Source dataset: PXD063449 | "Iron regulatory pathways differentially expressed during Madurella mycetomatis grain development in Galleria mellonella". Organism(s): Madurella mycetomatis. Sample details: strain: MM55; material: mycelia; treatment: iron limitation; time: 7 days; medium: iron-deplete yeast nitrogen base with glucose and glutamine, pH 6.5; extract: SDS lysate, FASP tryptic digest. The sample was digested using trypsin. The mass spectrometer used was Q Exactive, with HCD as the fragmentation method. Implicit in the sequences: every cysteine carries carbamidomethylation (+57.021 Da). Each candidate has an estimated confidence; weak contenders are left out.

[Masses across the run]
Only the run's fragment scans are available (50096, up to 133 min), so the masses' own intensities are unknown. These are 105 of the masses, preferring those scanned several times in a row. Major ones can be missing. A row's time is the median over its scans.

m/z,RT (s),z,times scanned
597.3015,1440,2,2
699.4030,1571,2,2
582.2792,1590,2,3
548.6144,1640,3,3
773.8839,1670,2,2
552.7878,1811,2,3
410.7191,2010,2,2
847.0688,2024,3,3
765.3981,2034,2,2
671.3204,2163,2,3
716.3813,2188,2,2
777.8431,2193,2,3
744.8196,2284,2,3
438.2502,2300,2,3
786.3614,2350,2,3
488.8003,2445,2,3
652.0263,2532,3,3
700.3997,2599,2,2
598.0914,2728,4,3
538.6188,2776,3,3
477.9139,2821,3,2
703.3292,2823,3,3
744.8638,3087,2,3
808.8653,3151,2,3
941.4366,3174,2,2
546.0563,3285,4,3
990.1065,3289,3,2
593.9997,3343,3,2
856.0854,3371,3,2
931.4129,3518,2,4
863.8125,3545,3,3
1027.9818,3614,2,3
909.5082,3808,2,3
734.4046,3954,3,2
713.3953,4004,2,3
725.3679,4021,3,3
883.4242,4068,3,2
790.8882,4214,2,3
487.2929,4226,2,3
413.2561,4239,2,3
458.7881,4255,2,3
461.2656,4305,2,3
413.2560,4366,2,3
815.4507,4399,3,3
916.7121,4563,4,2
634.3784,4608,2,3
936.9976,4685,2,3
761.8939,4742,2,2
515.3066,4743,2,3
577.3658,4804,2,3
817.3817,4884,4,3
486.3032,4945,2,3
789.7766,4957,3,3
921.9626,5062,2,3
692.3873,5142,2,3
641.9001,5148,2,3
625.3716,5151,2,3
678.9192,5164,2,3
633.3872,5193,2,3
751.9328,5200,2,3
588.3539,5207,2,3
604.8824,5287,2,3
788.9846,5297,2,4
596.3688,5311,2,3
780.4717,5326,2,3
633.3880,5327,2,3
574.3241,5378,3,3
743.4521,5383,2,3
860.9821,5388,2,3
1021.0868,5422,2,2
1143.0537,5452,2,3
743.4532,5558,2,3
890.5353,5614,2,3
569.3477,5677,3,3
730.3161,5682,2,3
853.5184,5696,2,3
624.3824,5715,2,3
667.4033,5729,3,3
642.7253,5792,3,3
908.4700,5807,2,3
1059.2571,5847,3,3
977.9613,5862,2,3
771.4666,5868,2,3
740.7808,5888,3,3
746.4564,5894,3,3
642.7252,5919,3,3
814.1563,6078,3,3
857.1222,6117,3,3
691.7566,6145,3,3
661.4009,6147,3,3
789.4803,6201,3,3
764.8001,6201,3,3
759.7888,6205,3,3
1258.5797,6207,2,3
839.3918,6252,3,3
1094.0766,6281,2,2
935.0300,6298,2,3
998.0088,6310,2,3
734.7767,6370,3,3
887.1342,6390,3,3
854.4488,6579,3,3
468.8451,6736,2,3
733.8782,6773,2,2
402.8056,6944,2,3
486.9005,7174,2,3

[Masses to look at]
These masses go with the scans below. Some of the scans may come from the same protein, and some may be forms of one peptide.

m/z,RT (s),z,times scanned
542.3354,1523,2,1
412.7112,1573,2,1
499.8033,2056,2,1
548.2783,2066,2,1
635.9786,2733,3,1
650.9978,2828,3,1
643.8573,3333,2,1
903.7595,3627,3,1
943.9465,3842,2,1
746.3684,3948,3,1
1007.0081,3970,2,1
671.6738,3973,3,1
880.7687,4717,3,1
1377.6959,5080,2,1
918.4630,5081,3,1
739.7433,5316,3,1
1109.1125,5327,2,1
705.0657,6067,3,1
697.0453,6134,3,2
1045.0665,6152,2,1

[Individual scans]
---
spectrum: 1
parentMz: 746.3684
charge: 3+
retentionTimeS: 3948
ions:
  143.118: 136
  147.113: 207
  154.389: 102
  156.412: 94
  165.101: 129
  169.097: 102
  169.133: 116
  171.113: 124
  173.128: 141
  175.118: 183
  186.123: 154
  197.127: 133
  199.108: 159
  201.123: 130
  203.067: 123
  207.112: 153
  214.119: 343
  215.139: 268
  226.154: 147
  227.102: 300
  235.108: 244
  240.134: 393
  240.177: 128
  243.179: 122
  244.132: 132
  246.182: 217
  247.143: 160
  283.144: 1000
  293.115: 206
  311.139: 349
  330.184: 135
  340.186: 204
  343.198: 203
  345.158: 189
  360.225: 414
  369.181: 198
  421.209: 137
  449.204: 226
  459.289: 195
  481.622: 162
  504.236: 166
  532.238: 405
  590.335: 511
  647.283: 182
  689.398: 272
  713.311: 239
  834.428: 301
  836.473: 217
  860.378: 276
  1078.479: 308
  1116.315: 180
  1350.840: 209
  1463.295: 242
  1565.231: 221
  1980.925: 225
Peptide matches:
1. FYEEKYPEIDSFVMVNVK (99%)
Peaks accounted for:
m/z 147.113: y1
m/z 246.182: y2
m/z 283.144: a2
m/z 311.139: b2
m/z 330.184: VMV internal
m/z 340.186: PEI internal
m/z 343.198: y3-NH3
m/z 345.158: MVN internal
m/z 360.225: y3
m/z 421.209: EKY internal
m/z 449.204: DSFV internal
m/z 459.289: y4
m/z 590.335: y5
m/z 689.398: y6
m/z 836.473: y7
m/z 860.378: b6

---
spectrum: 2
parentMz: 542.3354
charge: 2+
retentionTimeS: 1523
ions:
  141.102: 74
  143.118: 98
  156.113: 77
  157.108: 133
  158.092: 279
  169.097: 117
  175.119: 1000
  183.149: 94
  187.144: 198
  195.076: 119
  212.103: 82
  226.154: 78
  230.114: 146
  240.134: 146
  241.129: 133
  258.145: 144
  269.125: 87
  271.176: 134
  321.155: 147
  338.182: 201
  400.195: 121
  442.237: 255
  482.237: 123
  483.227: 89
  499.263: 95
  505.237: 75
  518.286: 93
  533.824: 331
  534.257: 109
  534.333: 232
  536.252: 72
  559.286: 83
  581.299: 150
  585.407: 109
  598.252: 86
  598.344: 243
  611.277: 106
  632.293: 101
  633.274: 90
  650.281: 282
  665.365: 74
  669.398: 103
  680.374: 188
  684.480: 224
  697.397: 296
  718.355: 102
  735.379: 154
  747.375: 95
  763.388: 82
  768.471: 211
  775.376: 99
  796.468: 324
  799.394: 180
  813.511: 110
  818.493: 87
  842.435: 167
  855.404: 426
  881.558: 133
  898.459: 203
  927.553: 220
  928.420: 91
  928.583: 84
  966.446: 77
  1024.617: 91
Peptide matches:
1. RNEVVVVLR (99%)
Peaks accounted for:
m/z 157.108: y1-H2O
m/z 158.092: y1-NH3
m/z 175.119: y1
m/z 241.129: b4-H2O(2+)
m/z 271.176: y2-NH3
m/z 400.195: b3
m/z 482.237: b4-NH3
m/z 499.263: b4
m/z 533.824: precursor-NH3(2+)
m/z 581.299: b5-NH3
m/z 585.407: y5
m/z 680.374: b6-NH3
m/z 684.480: y6
m/z 697.397: b6
m/z 768.471: a7
m/z 796.468: b7
m/z 813.511: y7
m/z 927.553: y8

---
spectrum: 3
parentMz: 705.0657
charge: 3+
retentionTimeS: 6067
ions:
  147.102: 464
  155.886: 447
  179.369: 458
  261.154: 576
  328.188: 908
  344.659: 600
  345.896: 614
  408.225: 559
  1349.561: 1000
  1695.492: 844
Peptide matches:
1. VIDIMPPGQETLALLINFK isolated at M+1 (60%)
Peaks accounted for:
m/z 261.154: y4(2+)
m/z 328.188: b3
m/z 408.225: y3

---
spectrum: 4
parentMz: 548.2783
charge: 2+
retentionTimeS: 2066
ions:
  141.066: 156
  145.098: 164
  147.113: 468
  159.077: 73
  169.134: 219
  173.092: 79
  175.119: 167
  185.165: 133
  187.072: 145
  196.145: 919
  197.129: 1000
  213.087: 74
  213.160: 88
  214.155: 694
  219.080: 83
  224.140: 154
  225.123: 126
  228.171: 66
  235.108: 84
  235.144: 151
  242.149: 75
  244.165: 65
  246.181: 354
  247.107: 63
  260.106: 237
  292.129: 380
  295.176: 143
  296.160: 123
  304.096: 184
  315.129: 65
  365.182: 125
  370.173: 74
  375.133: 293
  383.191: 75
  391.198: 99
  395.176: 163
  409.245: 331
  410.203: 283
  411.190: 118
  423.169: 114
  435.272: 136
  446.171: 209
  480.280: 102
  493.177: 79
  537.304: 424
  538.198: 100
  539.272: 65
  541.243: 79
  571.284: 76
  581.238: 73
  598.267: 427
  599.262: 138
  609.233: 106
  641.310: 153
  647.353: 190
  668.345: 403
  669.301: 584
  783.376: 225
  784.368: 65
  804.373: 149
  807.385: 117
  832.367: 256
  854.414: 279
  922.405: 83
Peptide matches:
1. QIADMGAYVK (99%)
Peaks accounted for:
m/z 147.113: y1
m/z 159.077: AD-CO internal
m/z 187.072: AD internal
m/z 214.155: a2
m/z 224.140: b2-H2O
m/z 225.123: b2-NH3
m/z 228.171: y2-H2O
m/z 235.108: AY internal
m/z 242.149: b2
m/z 246.181: y2
m/z 260.106: MGA internal
m/z 292.129: GAY internal
m/z 295.176: b3-H2O
m/z 296.160: b3-NH3
m/z 304.096: DMG internal
m/z 375.133: ADMG internal
m/z 391.198: GAYV internal
m/z 409.245: y3
m/z 410.203: b4-H2O
m/z 411.190: b4-NH3
m/z 423.169: MGAY internal
m/z 480.280: y4
m/z 537.304: y5
m/z 539.272: precursor-H2O(2+)
m/z 541.243: b5-H2O
m/z 598.267: b6-H2O
m/z 668.345: y6
m/z 669.301: b7-H2O
m/z 783.376: y7
m/z 832.367: b8-H2O
m/z 854.414: y8

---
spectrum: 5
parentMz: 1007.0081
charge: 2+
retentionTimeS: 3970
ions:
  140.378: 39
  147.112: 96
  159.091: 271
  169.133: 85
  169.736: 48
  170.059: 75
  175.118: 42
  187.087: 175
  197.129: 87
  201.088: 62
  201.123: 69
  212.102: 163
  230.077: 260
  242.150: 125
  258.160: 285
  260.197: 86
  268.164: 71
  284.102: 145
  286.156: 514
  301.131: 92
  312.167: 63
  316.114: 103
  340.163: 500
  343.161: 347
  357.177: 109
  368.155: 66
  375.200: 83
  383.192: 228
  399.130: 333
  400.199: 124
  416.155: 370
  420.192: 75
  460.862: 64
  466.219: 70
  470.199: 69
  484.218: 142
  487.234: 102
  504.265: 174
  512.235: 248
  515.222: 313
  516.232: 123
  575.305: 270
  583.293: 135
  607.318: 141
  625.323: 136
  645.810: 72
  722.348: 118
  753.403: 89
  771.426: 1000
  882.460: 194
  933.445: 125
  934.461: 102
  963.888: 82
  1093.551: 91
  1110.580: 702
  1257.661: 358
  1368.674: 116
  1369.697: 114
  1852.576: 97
Peptide matches:
1. VWNDIQFPNQPVADELK (99%)
Peaks accounted for:
m/z 147.112: y1
m/z 159.091: imm(W)
m/z 169.133: PV-CO internal
m/z 197.129: PV internal
m/z 212.102: PN internal
m/z 230.077: ND internal
m/z 242.150: IQ internal
m/z 258.160: a2
m/z 260.197: y2
m/z 268.164: PVA internal
m/z 286.156: b2
m/z 301.131: WN internal
m/z 316.114: ADE internal
m/z 340.163: PNQ internal
m/z 343.161: NDI internal
m/z 357.177: DIQ internal
m/z 383.192: PVAD internal
m/z 400.199: b3
m/z 416.155: WND internal
m/z 487.234: a4
m/z 504.265: y4
m/z 512.235: PVADE internal
m/z 515.222: b4
m/z 575.305: y5
m/z 607.318: PNQPVA internal
m/z 625.323: PVADEL internal
m/z 771.426: y7
m/z 882.460: y8-NH3
m/z 1093.551: y10-NH3
m/z 1110.580: y10
m/z 1257.661: y11
m/z 1368.674: y12-NH3

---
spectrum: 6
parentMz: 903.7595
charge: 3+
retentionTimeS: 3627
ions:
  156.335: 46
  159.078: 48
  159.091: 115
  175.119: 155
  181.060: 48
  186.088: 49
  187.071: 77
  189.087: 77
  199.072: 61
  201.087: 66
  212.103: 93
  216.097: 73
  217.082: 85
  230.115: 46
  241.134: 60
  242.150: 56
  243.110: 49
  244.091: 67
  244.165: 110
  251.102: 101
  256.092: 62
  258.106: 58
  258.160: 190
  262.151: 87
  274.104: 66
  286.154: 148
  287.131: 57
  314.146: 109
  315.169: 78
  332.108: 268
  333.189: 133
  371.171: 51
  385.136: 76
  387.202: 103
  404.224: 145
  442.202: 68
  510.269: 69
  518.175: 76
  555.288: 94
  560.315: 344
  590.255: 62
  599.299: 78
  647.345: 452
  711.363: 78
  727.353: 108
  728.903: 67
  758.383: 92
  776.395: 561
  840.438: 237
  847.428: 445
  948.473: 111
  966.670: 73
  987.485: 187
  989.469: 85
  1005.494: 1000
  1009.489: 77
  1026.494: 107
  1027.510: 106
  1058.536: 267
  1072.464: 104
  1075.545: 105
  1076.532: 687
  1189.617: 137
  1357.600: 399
Peptide matches:
1. WVAGGQQLGESEDYLAGTAESGVAASR (99%)
Peaks accounted for:
m/z 159.078: GT internal
m/z 159.091: imm(W)
m/z 175.119: y1
m/z 186.088: GQ internal
m/z 187.071: GE internal
m/z 189.087: ES-CO internal
m/z 199.072: ES-H2O internal
m/z 201.087: AE internal
m/z 212.103: AGT-H2O internal
m/z 217.082: ES internal
m/z 230.115: AGT internal
m/z 242.150: QL internal
m/z 243.110: GGQ internal
m/z 256.092: GES-H2O internal
m/z 258.160: a2
m/z 262.151: y2
m/z 274.104: GES internal
m/z 286.154: b2
m/z 314.146: GQQ internal
m/z 315.169: y7-H2O(2+)
m/z 332.108: SED internal
m/z 333.189: y3
m/z 387.202: y4-NH3
m/z 404.224: y4
m/z 560.315: y6
m/z 599.299: b6
m/z 647.345: y7
m/z 727.353: b7
m/z 758.383: y8-H2O
m/z 776.395: y8
m/z 840.438: b8
m/z 847.428: y9
m/z 948.473: y10
m/z 987.485: y11-H2O
m/z 1005.494: y11
m/z 1026.494: b10
m/z 1076.532: y12
m/z 1189.617: y13
m/z 1357.600: b13

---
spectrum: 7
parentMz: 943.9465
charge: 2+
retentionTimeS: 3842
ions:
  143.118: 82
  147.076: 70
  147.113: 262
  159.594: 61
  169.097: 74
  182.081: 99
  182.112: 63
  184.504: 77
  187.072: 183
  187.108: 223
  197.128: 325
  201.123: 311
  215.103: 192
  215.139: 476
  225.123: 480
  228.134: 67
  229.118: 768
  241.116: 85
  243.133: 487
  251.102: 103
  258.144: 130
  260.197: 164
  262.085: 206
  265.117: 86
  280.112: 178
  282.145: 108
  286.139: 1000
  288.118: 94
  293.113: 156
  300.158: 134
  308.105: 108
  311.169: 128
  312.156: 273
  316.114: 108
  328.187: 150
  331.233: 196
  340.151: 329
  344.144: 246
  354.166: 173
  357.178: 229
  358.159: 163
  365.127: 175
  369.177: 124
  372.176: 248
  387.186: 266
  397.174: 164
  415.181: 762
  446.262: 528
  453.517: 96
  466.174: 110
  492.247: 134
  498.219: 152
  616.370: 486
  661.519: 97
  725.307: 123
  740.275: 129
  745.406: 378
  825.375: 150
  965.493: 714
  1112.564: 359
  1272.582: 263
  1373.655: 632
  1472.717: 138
Peptide matches:
1. ADVEVTCFGYEGIDAIK (99%)
Peaks accounted for:
m/z 147.113: y1
m/z 187.072: b2
m/z 187.108: DV-CO internal
m/z 201.123: VT internal
m/z 215.103: DV internal
m/z 229.118: VE internal
m/z 258.144: a3
m/z 260.197: y2
m/z 262.085: TC internal
m/z 265.117: YE-CO internal
m/z 280.112: CF-CO internal
m/z 282.145: EGI-H2O internal
m/z 286.139: b3
m/z 293.113: YE internal
m/z 300.158: EGI internal
m/z 308.105: CF internal
m/z 328.187: VEV internal
m/z 331.233: y3
m/z 344.144: DVE internal
m/z 357.178: GIDA internal
m/z 365.127: CFG internal
m/z 387.186: a4
m/z 397.174: b4-H2O
m/z 415.181: b4
m/z 446.262: y4
m/z 466.174: TCFG internal
m/z 616.370: y6
m/z 745.406: y7
m/z 965.493: y9
m/z 1112.564: y10
m/z 1272.582: y11
m/z 1373.655: y12
m/z 1472.717: y13

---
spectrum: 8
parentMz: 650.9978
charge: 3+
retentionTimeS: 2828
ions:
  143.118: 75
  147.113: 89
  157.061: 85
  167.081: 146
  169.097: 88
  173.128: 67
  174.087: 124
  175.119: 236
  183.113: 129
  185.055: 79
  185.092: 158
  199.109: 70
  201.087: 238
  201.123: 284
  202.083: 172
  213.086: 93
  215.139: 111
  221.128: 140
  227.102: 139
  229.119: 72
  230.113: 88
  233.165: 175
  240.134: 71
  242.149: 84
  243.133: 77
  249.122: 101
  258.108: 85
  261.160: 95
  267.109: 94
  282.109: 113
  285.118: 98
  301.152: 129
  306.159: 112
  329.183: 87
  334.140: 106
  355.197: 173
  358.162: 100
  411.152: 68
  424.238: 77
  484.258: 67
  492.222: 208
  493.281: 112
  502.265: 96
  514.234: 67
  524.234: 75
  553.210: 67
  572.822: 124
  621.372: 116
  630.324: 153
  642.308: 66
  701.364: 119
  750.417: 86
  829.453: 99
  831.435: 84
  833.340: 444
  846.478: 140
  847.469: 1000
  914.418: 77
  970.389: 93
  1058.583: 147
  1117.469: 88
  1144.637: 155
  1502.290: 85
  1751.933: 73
Peptide matches:
1. NSTFLEDPSIPEKFQAK (99%)
Peaks accounted for:
m/z 147.113: y1
m/z 174.087: a2
m/z 185.055: b2-NH3
m/z 201.123: y2-NH3
m/z 202.083: b2
m/z 285.118: b3-H2O
m/z 329.183: y3-NH3
m/z 355.197: PEK internal
m/z 358.162: LED internal
m/z 424.238: y7(2+)
m/z 493.281: y4
m/z 502.265: PEKF internal
m/z 572.822: y10(2+)
m/z 621.372: y5
m/z 630.324: PEKFQ internal
m/z 701.364: PEKFQA internal
m/z 750.417: y6
m/z 829.453: y7-H2O
m/z 847.469: y7
m/z 1144.637: y10

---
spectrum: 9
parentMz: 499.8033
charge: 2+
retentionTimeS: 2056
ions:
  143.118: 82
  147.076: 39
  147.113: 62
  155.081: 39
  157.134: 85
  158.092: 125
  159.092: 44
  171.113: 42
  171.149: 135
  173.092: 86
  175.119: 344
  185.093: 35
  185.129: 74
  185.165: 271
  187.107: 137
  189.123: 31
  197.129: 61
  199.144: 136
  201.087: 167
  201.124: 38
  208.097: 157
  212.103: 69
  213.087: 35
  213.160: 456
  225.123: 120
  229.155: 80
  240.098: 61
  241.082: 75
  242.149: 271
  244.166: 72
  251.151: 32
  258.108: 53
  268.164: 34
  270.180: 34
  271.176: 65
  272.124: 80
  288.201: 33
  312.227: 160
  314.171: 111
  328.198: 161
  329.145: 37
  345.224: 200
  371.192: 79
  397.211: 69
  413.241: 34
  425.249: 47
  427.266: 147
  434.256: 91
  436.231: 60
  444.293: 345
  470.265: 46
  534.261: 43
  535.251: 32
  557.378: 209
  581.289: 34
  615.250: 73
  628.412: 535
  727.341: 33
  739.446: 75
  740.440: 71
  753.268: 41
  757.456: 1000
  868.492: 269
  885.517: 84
Peptide matches:
1. LQEAIVGIR (99%)
Peaks accounted for:
m/z 143.118: GI-CO internal
m/z 157.134: AI-CO internal
m/z 158.092: y1-NH3
m/z 171.113: GI internal
m/z 173.092: EA-CO internal
m/z 175.119: y1
m/z 185.129: AI internal
m/z 185.165: IV-CO internal
m/z 201.087: EA internal
m/z 213.160: IV internal
m/z 225.123: b2-NH3
m/z 240.098: QE-H2O internal
m/z 242.149: b2
m/z 258.108: QE internal
m/z 270.180: IVG internal
m/z 271.176: y2-NH3
m/z 288.201: y2
m/z 314.171: EAI internal
m/z 328.198: y3-NH3
m/z 329.145: QEA internal
m/z 345.224: y3
m/z 371.192: b3
m/z 413.241: EAIV internal
m/z 427.266: y4-NH3
m/z 434.256: y8-H2O(2+)
m/z 444.293: y4
m/z 557.378: y5
m/z 628.412: y6
m/z 739.446: y7-H2O
m/z 757.456: y7
m/z 868.492: y8-NH3
m/z 885.517: y8

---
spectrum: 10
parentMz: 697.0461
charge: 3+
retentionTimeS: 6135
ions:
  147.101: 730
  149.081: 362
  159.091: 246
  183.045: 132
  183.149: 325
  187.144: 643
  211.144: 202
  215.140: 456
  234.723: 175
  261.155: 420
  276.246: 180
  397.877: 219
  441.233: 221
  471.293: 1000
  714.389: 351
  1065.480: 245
Peptide matches:
1. TLTPIETLYETIGWPLNK (60%)
Peaks accounted for:
m/z 159.091: imm(W)
m/z 183.149: PI-CO internal
m/z 187.144: a2
m/z 211.144: PI internal
m/z 215.140: b2
m/z 261.155: y2
m/z 441.233: TPIE internal
m/z 471.293: y4
m/z 714.389: y6

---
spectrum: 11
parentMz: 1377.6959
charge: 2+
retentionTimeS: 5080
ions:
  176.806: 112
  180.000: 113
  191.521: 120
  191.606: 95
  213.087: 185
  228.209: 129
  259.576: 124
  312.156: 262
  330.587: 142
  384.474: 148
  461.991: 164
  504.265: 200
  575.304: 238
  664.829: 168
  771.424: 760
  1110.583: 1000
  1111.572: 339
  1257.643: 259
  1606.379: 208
Peptide matches:
1. LSITNPDVWNDIQFPNQPVADELK isolated at M+1 (60%)
Peaks accounted for:
m/z 213.087: PD internal
m/z 312.156: PDV internal
m/z 504.265: y4
m/z 575.304: y5
m/z 771.424: y7
m/z 1110.583: y10
m/z 1257.643: y11

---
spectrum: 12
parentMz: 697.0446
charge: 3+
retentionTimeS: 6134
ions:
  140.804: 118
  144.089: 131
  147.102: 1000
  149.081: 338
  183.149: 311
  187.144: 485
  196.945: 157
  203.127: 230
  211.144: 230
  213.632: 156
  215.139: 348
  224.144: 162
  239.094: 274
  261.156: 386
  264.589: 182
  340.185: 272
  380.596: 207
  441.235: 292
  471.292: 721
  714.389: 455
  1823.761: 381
Peptide matches:
1. TLTPIETLYETIGWPLNK (60%)
Peaks accounted for:
m/z 187.144: a2
m/z 215.139: b2
m/z 261.156: y2
m/z 340.185: PIE internal
m/z 441.235: TPIE internal
m/z 471.292: y4
m/z 714.389: y6

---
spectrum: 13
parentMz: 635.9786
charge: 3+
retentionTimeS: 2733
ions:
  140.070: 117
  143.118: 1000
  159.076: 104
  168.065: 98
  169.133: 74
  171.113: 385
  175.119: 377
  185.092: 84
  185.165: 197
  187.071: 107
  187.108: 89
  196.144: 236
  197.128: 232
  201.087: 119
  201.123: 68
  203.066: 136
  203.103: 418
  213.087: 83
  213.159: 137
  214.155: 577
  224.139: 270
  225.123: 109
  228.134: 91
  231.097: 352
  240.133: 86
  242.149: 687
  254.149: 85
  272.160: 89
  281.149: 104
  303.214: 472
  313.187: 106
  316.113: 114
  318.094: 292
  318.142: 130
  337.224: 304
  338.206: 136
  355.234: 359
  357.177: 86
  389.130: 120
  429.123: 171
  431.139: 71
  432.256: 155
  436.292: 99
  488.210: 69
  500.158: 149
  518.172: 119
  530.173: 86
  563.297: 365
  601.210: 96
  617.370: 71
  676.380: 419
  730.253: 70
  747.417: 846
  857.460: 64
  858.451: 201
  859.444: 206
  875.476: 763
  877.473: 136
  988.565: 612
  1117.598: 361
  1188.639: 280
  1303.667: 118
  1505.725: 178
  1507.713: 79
Peptide matches:
1. AVTESDDAELQALMEKR (99%)
Peaks accounted for:
m/z 143.118: a2
m/z 159.076: DA-CO internal
m/z 171.113: b2
m/z 175.119: y1
m/z 187.071: DA internal
m/z 201.087: AE internal
m/z 201.123: VT internal
m/z 203.066: SD internal
m/z 203.103: TE-CO internal
m/z 213.087: TE-H2O internal
m/z 214.155: LQ-CO internal
m/z 231.097: TE internal
m/z 242.149: LQ internal
m/z 254.149: b3-H2O
m/z 272.160: b3
m/z 303.214: y2
m/z 313.187: LQA internal
m/z 316.113: DAE internal
m/z 318.094: SDD internal
m/z 389.130: SDDA internal
m/z 431.139: DDAE internal
m/z 432.256: y3
m/z 563.297: y4
m/z 676.380: y5
m/z 747.417: y6
m/z 857.460: y7-H2O
m/z 858.451: y7-NH3
m/z 875.476: y7
m/z 988.565: y8
m/z 1117.598: y9
m/z 1188.639: y10
m/z 1303.667: y11
m/z 1505.725: y13

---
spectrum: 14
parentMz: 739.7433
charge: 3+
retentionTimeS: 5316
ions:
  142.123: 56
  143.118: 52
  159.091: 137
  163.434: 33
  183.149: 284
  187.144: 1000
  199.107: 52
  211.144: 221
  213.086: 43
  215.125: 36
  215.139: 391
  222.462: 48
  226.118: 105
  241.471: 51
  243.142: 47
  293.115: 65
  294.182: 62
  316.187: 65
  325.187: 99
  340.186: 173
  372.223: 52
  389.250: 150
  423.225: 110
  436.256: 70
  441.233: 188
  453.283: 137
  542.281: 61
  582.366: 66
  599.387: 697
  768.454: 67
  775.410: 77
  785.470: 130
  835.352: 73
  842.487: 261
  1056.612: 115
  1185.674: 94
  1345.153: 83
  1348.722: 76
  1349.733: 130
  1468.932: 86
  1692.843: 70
Peptide matches:
1. TLTPIETLYETIGWPLNKK (99%)
Peaks accounted for:
m/z 159.091: imm(W)
m/z 183.149: PI-CO internal
m/z 187.144: a2
m/z 199.107: TP internal
m/z 211.144: PI internal
m/z 215.139: b2
m/z 293.115: YE internal
m/z 316.187: b3
m/z 325.187: PLN internal
m/z 340.186: PIE internal
m/z 372.223: y3-NH3
m/z 389.250: y3
m/z 441.233: TPIE internal
m/z 453.283: PLNK internal
m/z 582.366: y5-NH3
m/z 599.387: y5
m/z 785.470: y6
m/z 842.487: y7
m/z 1056.612: y9
m/z 1185.674: y10
m/z 1348.722: y11

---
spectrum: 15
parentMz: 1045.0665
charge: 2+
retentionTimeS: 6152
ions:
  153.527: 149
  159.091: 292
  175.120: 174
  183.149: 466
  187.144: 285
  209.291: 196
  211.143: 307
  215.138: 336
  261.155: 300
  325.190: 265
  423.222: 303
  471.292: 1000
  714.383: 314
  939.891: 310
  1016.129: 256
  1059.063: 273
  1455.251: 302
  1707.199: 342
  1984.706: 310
Against scan 14, this peptide measures about 128.09 Da lighter. The peaks in common include that scan's b2. Moved by the same mass: that scan's y3 to 261.155 (y2 here), y5 to 471.292 (y4 here), y7 to 714.383 (y6 here).
Peptide matches:
1. TLTPIETLYETIGWPLNK (60%)
Peaks accounted for:
m/z 159.091: imm(W)
m/z 183.149: PI-CO internal
m/z 187.144: a2
m/z 211.143: PI internal
m/z 215.138: b2
m/z 261.155: y2
m/z 325.190: PLN internal
m/z 471.292: y4
m/z 714.383: y6

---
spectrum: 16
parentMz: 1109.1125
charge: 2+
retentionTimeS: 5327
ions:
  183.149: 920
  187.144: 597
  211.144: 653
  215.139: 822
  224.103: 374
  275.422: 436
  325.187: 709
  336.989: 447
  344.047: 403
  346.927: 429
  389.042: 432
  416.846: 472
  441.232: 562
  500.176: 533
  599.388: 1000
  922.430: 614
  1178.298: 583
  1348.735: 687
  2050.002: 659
The same neutral mass as scan 14, at another charge and at about the same time. Recurring here: that scan's b2, y5 and y11.
Peptide matches:
1. TLTPIETLYETIGWPLNKK (60%)
Peaks accounted for:
m/z 187.144: a2
m/z 215.139: b2
m/z 325.187: PLN internal
m/z 441.232: TPIE internal
m/z 599.388: y5
m/z 1348.735: y11

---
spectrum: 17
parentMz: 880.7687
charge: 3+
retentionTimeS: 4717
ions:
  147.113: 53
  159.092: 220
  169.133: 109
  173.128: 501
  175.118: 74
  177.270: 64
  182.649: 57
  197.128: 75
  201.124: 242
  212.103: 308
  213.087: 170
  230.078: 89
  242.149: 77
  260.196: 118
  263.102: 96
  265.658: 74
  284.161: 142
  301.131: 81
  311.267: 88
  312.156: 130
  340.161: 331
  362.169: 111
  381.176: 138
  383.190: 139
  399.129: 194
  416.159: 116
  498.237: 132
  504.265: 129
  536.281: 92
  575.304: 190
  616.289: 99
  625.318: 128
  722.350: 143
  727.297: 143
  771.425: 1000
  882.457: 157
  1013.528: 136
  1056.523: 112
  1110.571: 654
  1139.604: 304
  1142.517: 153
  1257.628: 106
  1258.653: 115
Relative to scan 5, this peptide measures about 627.28 Da heavier. The peaks in common include scan 5's y1, y2, y4, y5, y7 and y10. Shifted by that mass: that scan's b4 to 1142.517 (b10 here).
Peptide matches:
1. SITNPDVWNDIQFPNQPVADELK (90%)
Peaks accounted for:
m/z 147.113: y1
m/z 159.092: imm(W)
m/z 169.133: PV-CO internal
m/z 173.128: a2
m/z 197.128: PV internal
m/z 201.124: b2
m/z 212.103: NP internal
m/z 213.087: PD internal
m/z 230.078: ND internal
m/z 242.149: IQ internal
m/z 260.196: y2
m/z 284.161: b3-H2O
m/z 301.131: WN internal
m/z 312.156: PDV internal
m/z 340.161: PNQ internal
m/z 383.190: PVAD internal
m/z 416.159: WND internal
m/z 498.237: PDVW internal
m/z 504.265: y4
m/z 536.281: PNQPV internal
m/z 575.304: y5
m/z 625.318: PVADEL internal
m/z 771.425: y7
m/z 882.457: y8-NH3
m/z 1013.528: y9
m/z 1110.571: y10
m/z 1142.517: b10
m/z 1257.628: y11

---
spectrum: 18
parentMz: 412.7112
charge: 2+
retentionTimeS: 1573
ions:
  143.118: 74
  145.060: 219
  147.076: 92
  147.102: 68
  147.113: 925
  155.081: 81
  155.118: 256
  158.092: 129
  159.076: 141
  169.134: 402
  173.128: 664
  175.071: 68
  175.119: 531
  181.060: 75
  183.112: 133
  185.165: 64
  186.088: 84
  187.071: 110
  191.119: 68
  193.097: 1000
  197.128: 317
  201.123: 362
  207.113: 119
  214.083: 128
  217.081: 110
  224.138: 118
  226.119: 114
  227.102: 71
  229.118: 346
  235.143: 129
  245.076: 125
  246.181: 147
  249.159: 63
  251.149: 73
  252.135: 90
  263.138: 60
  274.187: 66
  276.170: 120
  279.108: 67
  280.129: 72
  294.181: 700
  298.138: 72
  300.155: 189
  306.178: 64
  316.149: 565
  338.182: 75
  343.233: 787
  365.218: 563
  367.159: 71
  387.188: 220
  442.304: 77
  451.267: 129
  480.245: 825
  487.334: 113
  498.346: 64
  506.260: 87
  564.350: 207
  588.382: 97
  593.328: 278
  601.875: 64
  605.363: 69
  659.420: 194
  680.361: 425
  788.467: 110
Peptide matches:
1. GSSLDAFK (99%)
Peaks accounted for:
m/z 145.060: b2
m/z 147.113: y1
m/z 214.083: b3-H2O
m/z 276.170: y2-H2O
m/z 294.181: y2
m/z 298.138: SLD-H2O internal
m/z 300.155: LDA internal
m/z 316.149: SLD internal
m/z 365.218: y3
m/z 387.188: SLDA internal
m/z 480.245: y4
m/z 593.328: y5
m/z 680.361: y6

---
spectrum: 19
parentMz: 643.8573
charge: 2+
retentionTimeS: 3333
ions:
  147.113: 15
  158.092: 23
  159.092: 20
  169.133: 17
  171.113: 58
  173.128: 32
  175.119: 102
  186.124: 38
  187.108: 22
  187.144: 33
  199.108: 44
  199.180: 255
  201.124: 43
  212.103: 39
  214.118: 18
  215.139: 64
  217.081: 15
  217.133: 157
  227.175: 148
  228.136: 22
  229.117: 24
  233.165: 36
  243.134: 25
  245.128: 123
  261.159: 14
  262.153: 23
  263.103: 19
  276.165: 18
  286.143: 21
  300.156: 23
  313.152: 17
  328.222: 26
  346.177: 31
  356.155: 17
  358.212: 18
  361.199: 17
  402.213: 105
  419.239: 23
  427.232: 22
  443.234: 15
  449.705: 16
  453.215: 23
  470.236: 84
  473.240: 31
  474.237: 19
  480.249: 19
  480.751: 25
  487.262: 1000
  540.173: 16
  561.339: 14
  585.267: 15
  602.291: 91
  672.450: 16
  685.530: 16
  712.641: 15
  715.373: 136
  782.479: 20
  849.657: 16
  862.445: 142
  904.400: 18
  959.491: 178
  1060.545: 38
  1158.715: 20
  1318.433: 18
Peptide matches:
1. LITPFIDPNTR (99%)
Peaks accounted for:
m/z 158.092: y1-NH3
m/z 171.113: TP-CO internal
m/z 175.119: y1
m/z 187.144: IT-CO internal
m/z 199.108: TP internal
m/z 199.180: a2
m/z 201.124: ID-CO internal
m/z 212.103: PN internal
m/z 215.139: IT internal
m/z 217.133: PF-CO internal
m/z 227.175: b2
m/z 229.117: ID internal
m/z 233.165: FI-CO internal
m/z 245.128: PF internal
m/z 261.159: FI internal
m/z 276.165: y2
m/z 313.152: PNT internal
m/z 328.222: b3
m/z 346.177: TPF internal
m/z 358.212: PFI internal
m/z 470.236: y4-NH3
m/z 473.240: PFID internal
m/z 480.249: y8(2+)
m/z 487.262: y4
m/z 585.267: y5-NH3
m/z 602.291: y5
m/z 715.373: y6
m/z 862.445: y7
m/z 959.491: y8
m/z 1060.545: y9

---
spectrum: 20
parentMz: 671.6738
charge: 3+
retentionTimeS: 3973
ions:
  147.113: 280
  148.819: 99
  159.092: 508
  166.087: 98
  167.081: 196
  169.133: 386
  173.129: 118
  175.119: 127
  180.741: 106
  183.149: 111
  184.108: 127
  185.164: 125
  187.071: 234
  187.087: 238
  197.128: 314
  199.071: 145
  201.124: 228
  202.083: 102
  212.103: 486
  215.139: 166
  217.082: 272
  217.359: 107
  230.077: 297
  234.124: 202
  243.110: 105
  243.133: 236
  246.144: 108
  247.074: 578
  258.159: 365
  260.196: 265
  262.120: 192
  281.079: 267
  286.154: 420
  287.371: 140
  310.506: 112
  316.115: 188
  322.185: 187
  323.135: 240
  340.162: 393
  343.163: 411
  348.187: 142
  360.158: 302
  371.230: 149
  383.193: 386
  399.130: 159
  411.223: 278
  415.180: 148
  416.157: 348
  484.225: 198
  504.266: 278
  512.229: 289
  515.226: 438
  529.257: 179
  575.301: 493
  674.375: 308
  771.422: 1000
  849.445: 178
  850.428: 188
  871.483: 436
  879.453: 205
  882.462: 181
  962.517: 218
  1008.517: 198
Same neutral mass as scan 5, in a different charge state and at about the same time. The peaks in common include that scan's b2, b4, y1, y2, y4, y5 and y7.
Peptide matches:
1. VWNDIQFPNQPVADELK (99%)
Peaks accounted for:
m/z 147.113: y1
m/z 159.092: imm(W)
m/z 258.159: a2
m/z 260.196: y2
m/z 286.154: b2
m/z 316.115: ADE internal
m/z 340.162: PNQ internal
m/z 343.163: NDI internal
m/z 371.230: y3-H2O
m/z 383.193: PVAD internal
m/z 415.180: VADE internal
m/z 416.157: WND internal
m/z 504.266: y4
m/z 515.226: b4
m/z 575.301: y5
m/z 674.375: y6
m/z 771.422: y7
m/z 882.462: y8-NH3

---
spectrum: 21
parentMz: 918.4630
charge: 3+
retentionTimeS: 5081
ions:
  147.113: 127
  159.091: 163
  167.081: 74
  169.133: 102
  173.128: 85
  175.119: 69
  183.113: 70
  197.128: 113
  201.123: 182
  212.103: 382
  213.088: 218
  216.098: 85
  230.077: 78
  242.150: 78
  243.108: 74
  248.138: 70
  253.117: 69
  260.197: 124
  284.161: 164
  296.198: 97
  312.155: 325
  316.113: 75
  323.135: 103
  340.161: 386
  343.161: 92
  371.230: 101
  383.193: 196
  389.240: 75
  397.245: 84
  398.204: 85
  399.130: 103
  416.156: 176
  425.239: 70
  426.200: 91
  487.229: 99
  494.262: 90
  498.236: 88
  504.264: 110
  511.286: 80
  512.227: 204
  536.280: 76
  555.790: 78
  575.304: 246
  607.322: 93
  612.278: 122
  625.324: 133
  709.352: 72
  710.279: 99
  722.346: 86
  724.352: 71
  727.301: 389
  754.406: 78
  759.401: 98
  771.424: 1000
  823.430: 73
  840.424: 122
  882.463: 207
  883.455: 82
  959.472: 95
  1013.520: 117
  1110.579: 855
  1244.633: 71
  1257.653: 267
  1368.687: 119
Relative to scan 17, this peptide measures about 113.08 Da heavier. The peaks in common include scan 17's y1, y2, y4, y5, y7, y9, y10 and y11.
Peptide matches:
1. LSITNPDVWNDIQFPNQPVADELK (90%)
Peaks accounted for:
m/z 147.113: y1
m/z 159.091: imm(W)
m/z 169.133: PV-CO internal
m/z 173.128: a2
m/z 183.113: b2-H2O
m/z 197.128: PV internal
m/z 201.123: b2
m/z 212.103: NP internal
m/z 213.088: PD internal
m/z 216.098: TN internal
m/z 230.077: ND internal
m/z 242.150: IQ internal
m/z 243.108: NQ internal
m/z 260.197: y2
m/z 296.198: b3-H2O
m/z 312.155: PDV internal
m/z 316.113: ADE internal
m/z 340.161: PNQ internal
m/z 343.161: NDI internal
m/z 371.230: y3-H2O
m/z 383.193: PVAD internal
m/z 389.240: y3
m/z 397.245: b4-H2O
m/z 416.156: WND internal
m/z 426.200: NPDV internal
m/z 487.229: QFPN internal
m/z 498.236: PDVW internal
m/z 504.264: y4
m/z 511.286: b5-H2O
m/z 536.280: PNQPV internal
m/z 555.790: y10(2+)
m/z 575.304: y5
m/z 607.322: PNQPVA internal
m/z 612.278: PDVWN internal
m/z 625.324: PVADEL internal
m/z 724.352: b7-NH3
m/z 727.301: PDVWND internal
m/z 771.424: y7
m/z 882.463: y8-NH3
m/z 1013.520: y9
m/z 1110.579: y10
m/z 1257.653: y11
m/z 1368.687: b12

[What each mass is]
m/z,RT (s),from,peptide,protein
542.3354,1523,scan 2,RNEVVVVLR,Eukaryotic translation initiation factor 2 subunit alpha (A0A175W9H0)
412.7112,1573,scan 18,GSSLDAFK,Eukaryotic translation initiation factor 2 subunit alpha (A0A175W9H0)
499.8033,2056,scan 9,LQEAIVGIR,Eukaryotic translation initiation factor 2 subunit alpha (A0A175W9H0)
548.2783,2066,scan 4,QIADMGAYVK,Eukaryotic translation initiation factor 2 subunit alpha (A0A175W9H0)
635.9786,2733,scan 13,AVTESDDAELQALMEKR,Eukaryotic translation initiation factor 2 subunit alpha (A0A175W9H0)
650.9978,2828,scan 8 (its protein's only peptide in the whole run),NSTFLEDPSIPEKFQAK,Endonuclease (A0A175WG77) (rests on one peptide)
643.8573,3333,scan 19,LITPFIDPNTR,Phosphatidylinositol transfer protein PDR16 (A0A175VYE8)
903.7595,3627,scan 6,WVAGGQQLGESEDYLAGTAESGVAASR,Phosphatidylinositol transfer protein PDR16 (A0A175VYE8)
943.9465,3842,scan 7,ADVEVTCFGYEGIDAIK,Eukaryotic translation initiation factor 2 subunit alpha (A0A175W9H0)
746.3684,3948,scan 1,FYEEKYPEIDSFVMVNVK,Eukaryotic translation initiation factor 2 subunit alpha (A0A175W9H0)
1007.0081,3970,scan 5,VWNDIQFPNQPVADELK,Eukaryotic translation initiation factor 2 subunit alpha (A0A175W9H0)
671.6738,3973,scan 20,VWNDIQFPNQPVADELK,Eukaryotic translation initiation factor 2 subunit alpha (A0A175W9H0)
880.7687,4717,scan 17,SITNPDVWNDIQFPNQPVADELK,Eukaryotic translation initiation factor 2 subunit alpha (A0A175W9H0)
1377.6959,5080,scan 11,LSITNPDVWNDIQFPNQPVADELK isolated at M+1 (uncertain),"Eukaryotic translation initiation factor 2 subunit alpha (A0A175W9H0), if the peptide is right"
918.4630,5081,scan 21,LSITNPDVWNDIQFPNQPVADELK,Eukaryotic translation initiation factor 2 subunit alpha (A0A175W9H0)
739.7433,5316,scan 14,TLTPIETLYETIGWPLNKK,Eukaryotic translation initiation factor 2 subunit alpha (A0A175W9H0)
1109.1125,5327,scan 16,TLTPIETLYETIGWPLNKK (uncertain),"Eukaryotic translation initiation factor 2 subunit alpha (A0A175W9H0), if the peptide is right"
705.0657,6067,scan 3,VIDIMPPGQETLALLINFK isolated at M+1 (uncertain),"Phosphatidylinositol transfer protein PDR16 (A0A175VYE8), if the peptide is right"
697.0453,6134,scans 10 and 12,TLTPIETLYETIGWPLNK (uncertain),"Eukaryotic translation initiation factor 2 subunit alpha (A0A175W9H0), if the peptide is right"
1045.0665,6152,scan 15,TLTPIETLYETIGWPLNK (uncertain),"Eukaryotic translation initiation factor 2 subunit alpha (A0A175W9H0), if the peptide is right"

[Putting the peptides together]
- Scans 1, 2, 4, 5, 7, 9, 13, 14, 17, 18, 20 and 21: 11 peptides of Eukaryotic translation initiation factor 2 subunit alpha (MMYC01_203606, A0A175W9H0). These scans cover residues 8-35, 67-75, 119-137, 139-170, 186-202, 244-252 and 270-286 of its 310 residues. Scans 10, 11, 12, 15 and 16 may belong here too.
- Scans 6 and 19: 2 peptides of Phosphatidylinositol transfer protein PDR16 (MMYC01_206272, A0A175VYE8). These scans cover residues 240-250 and 304-330 of its 382 residues. Scan 3 may belong here too.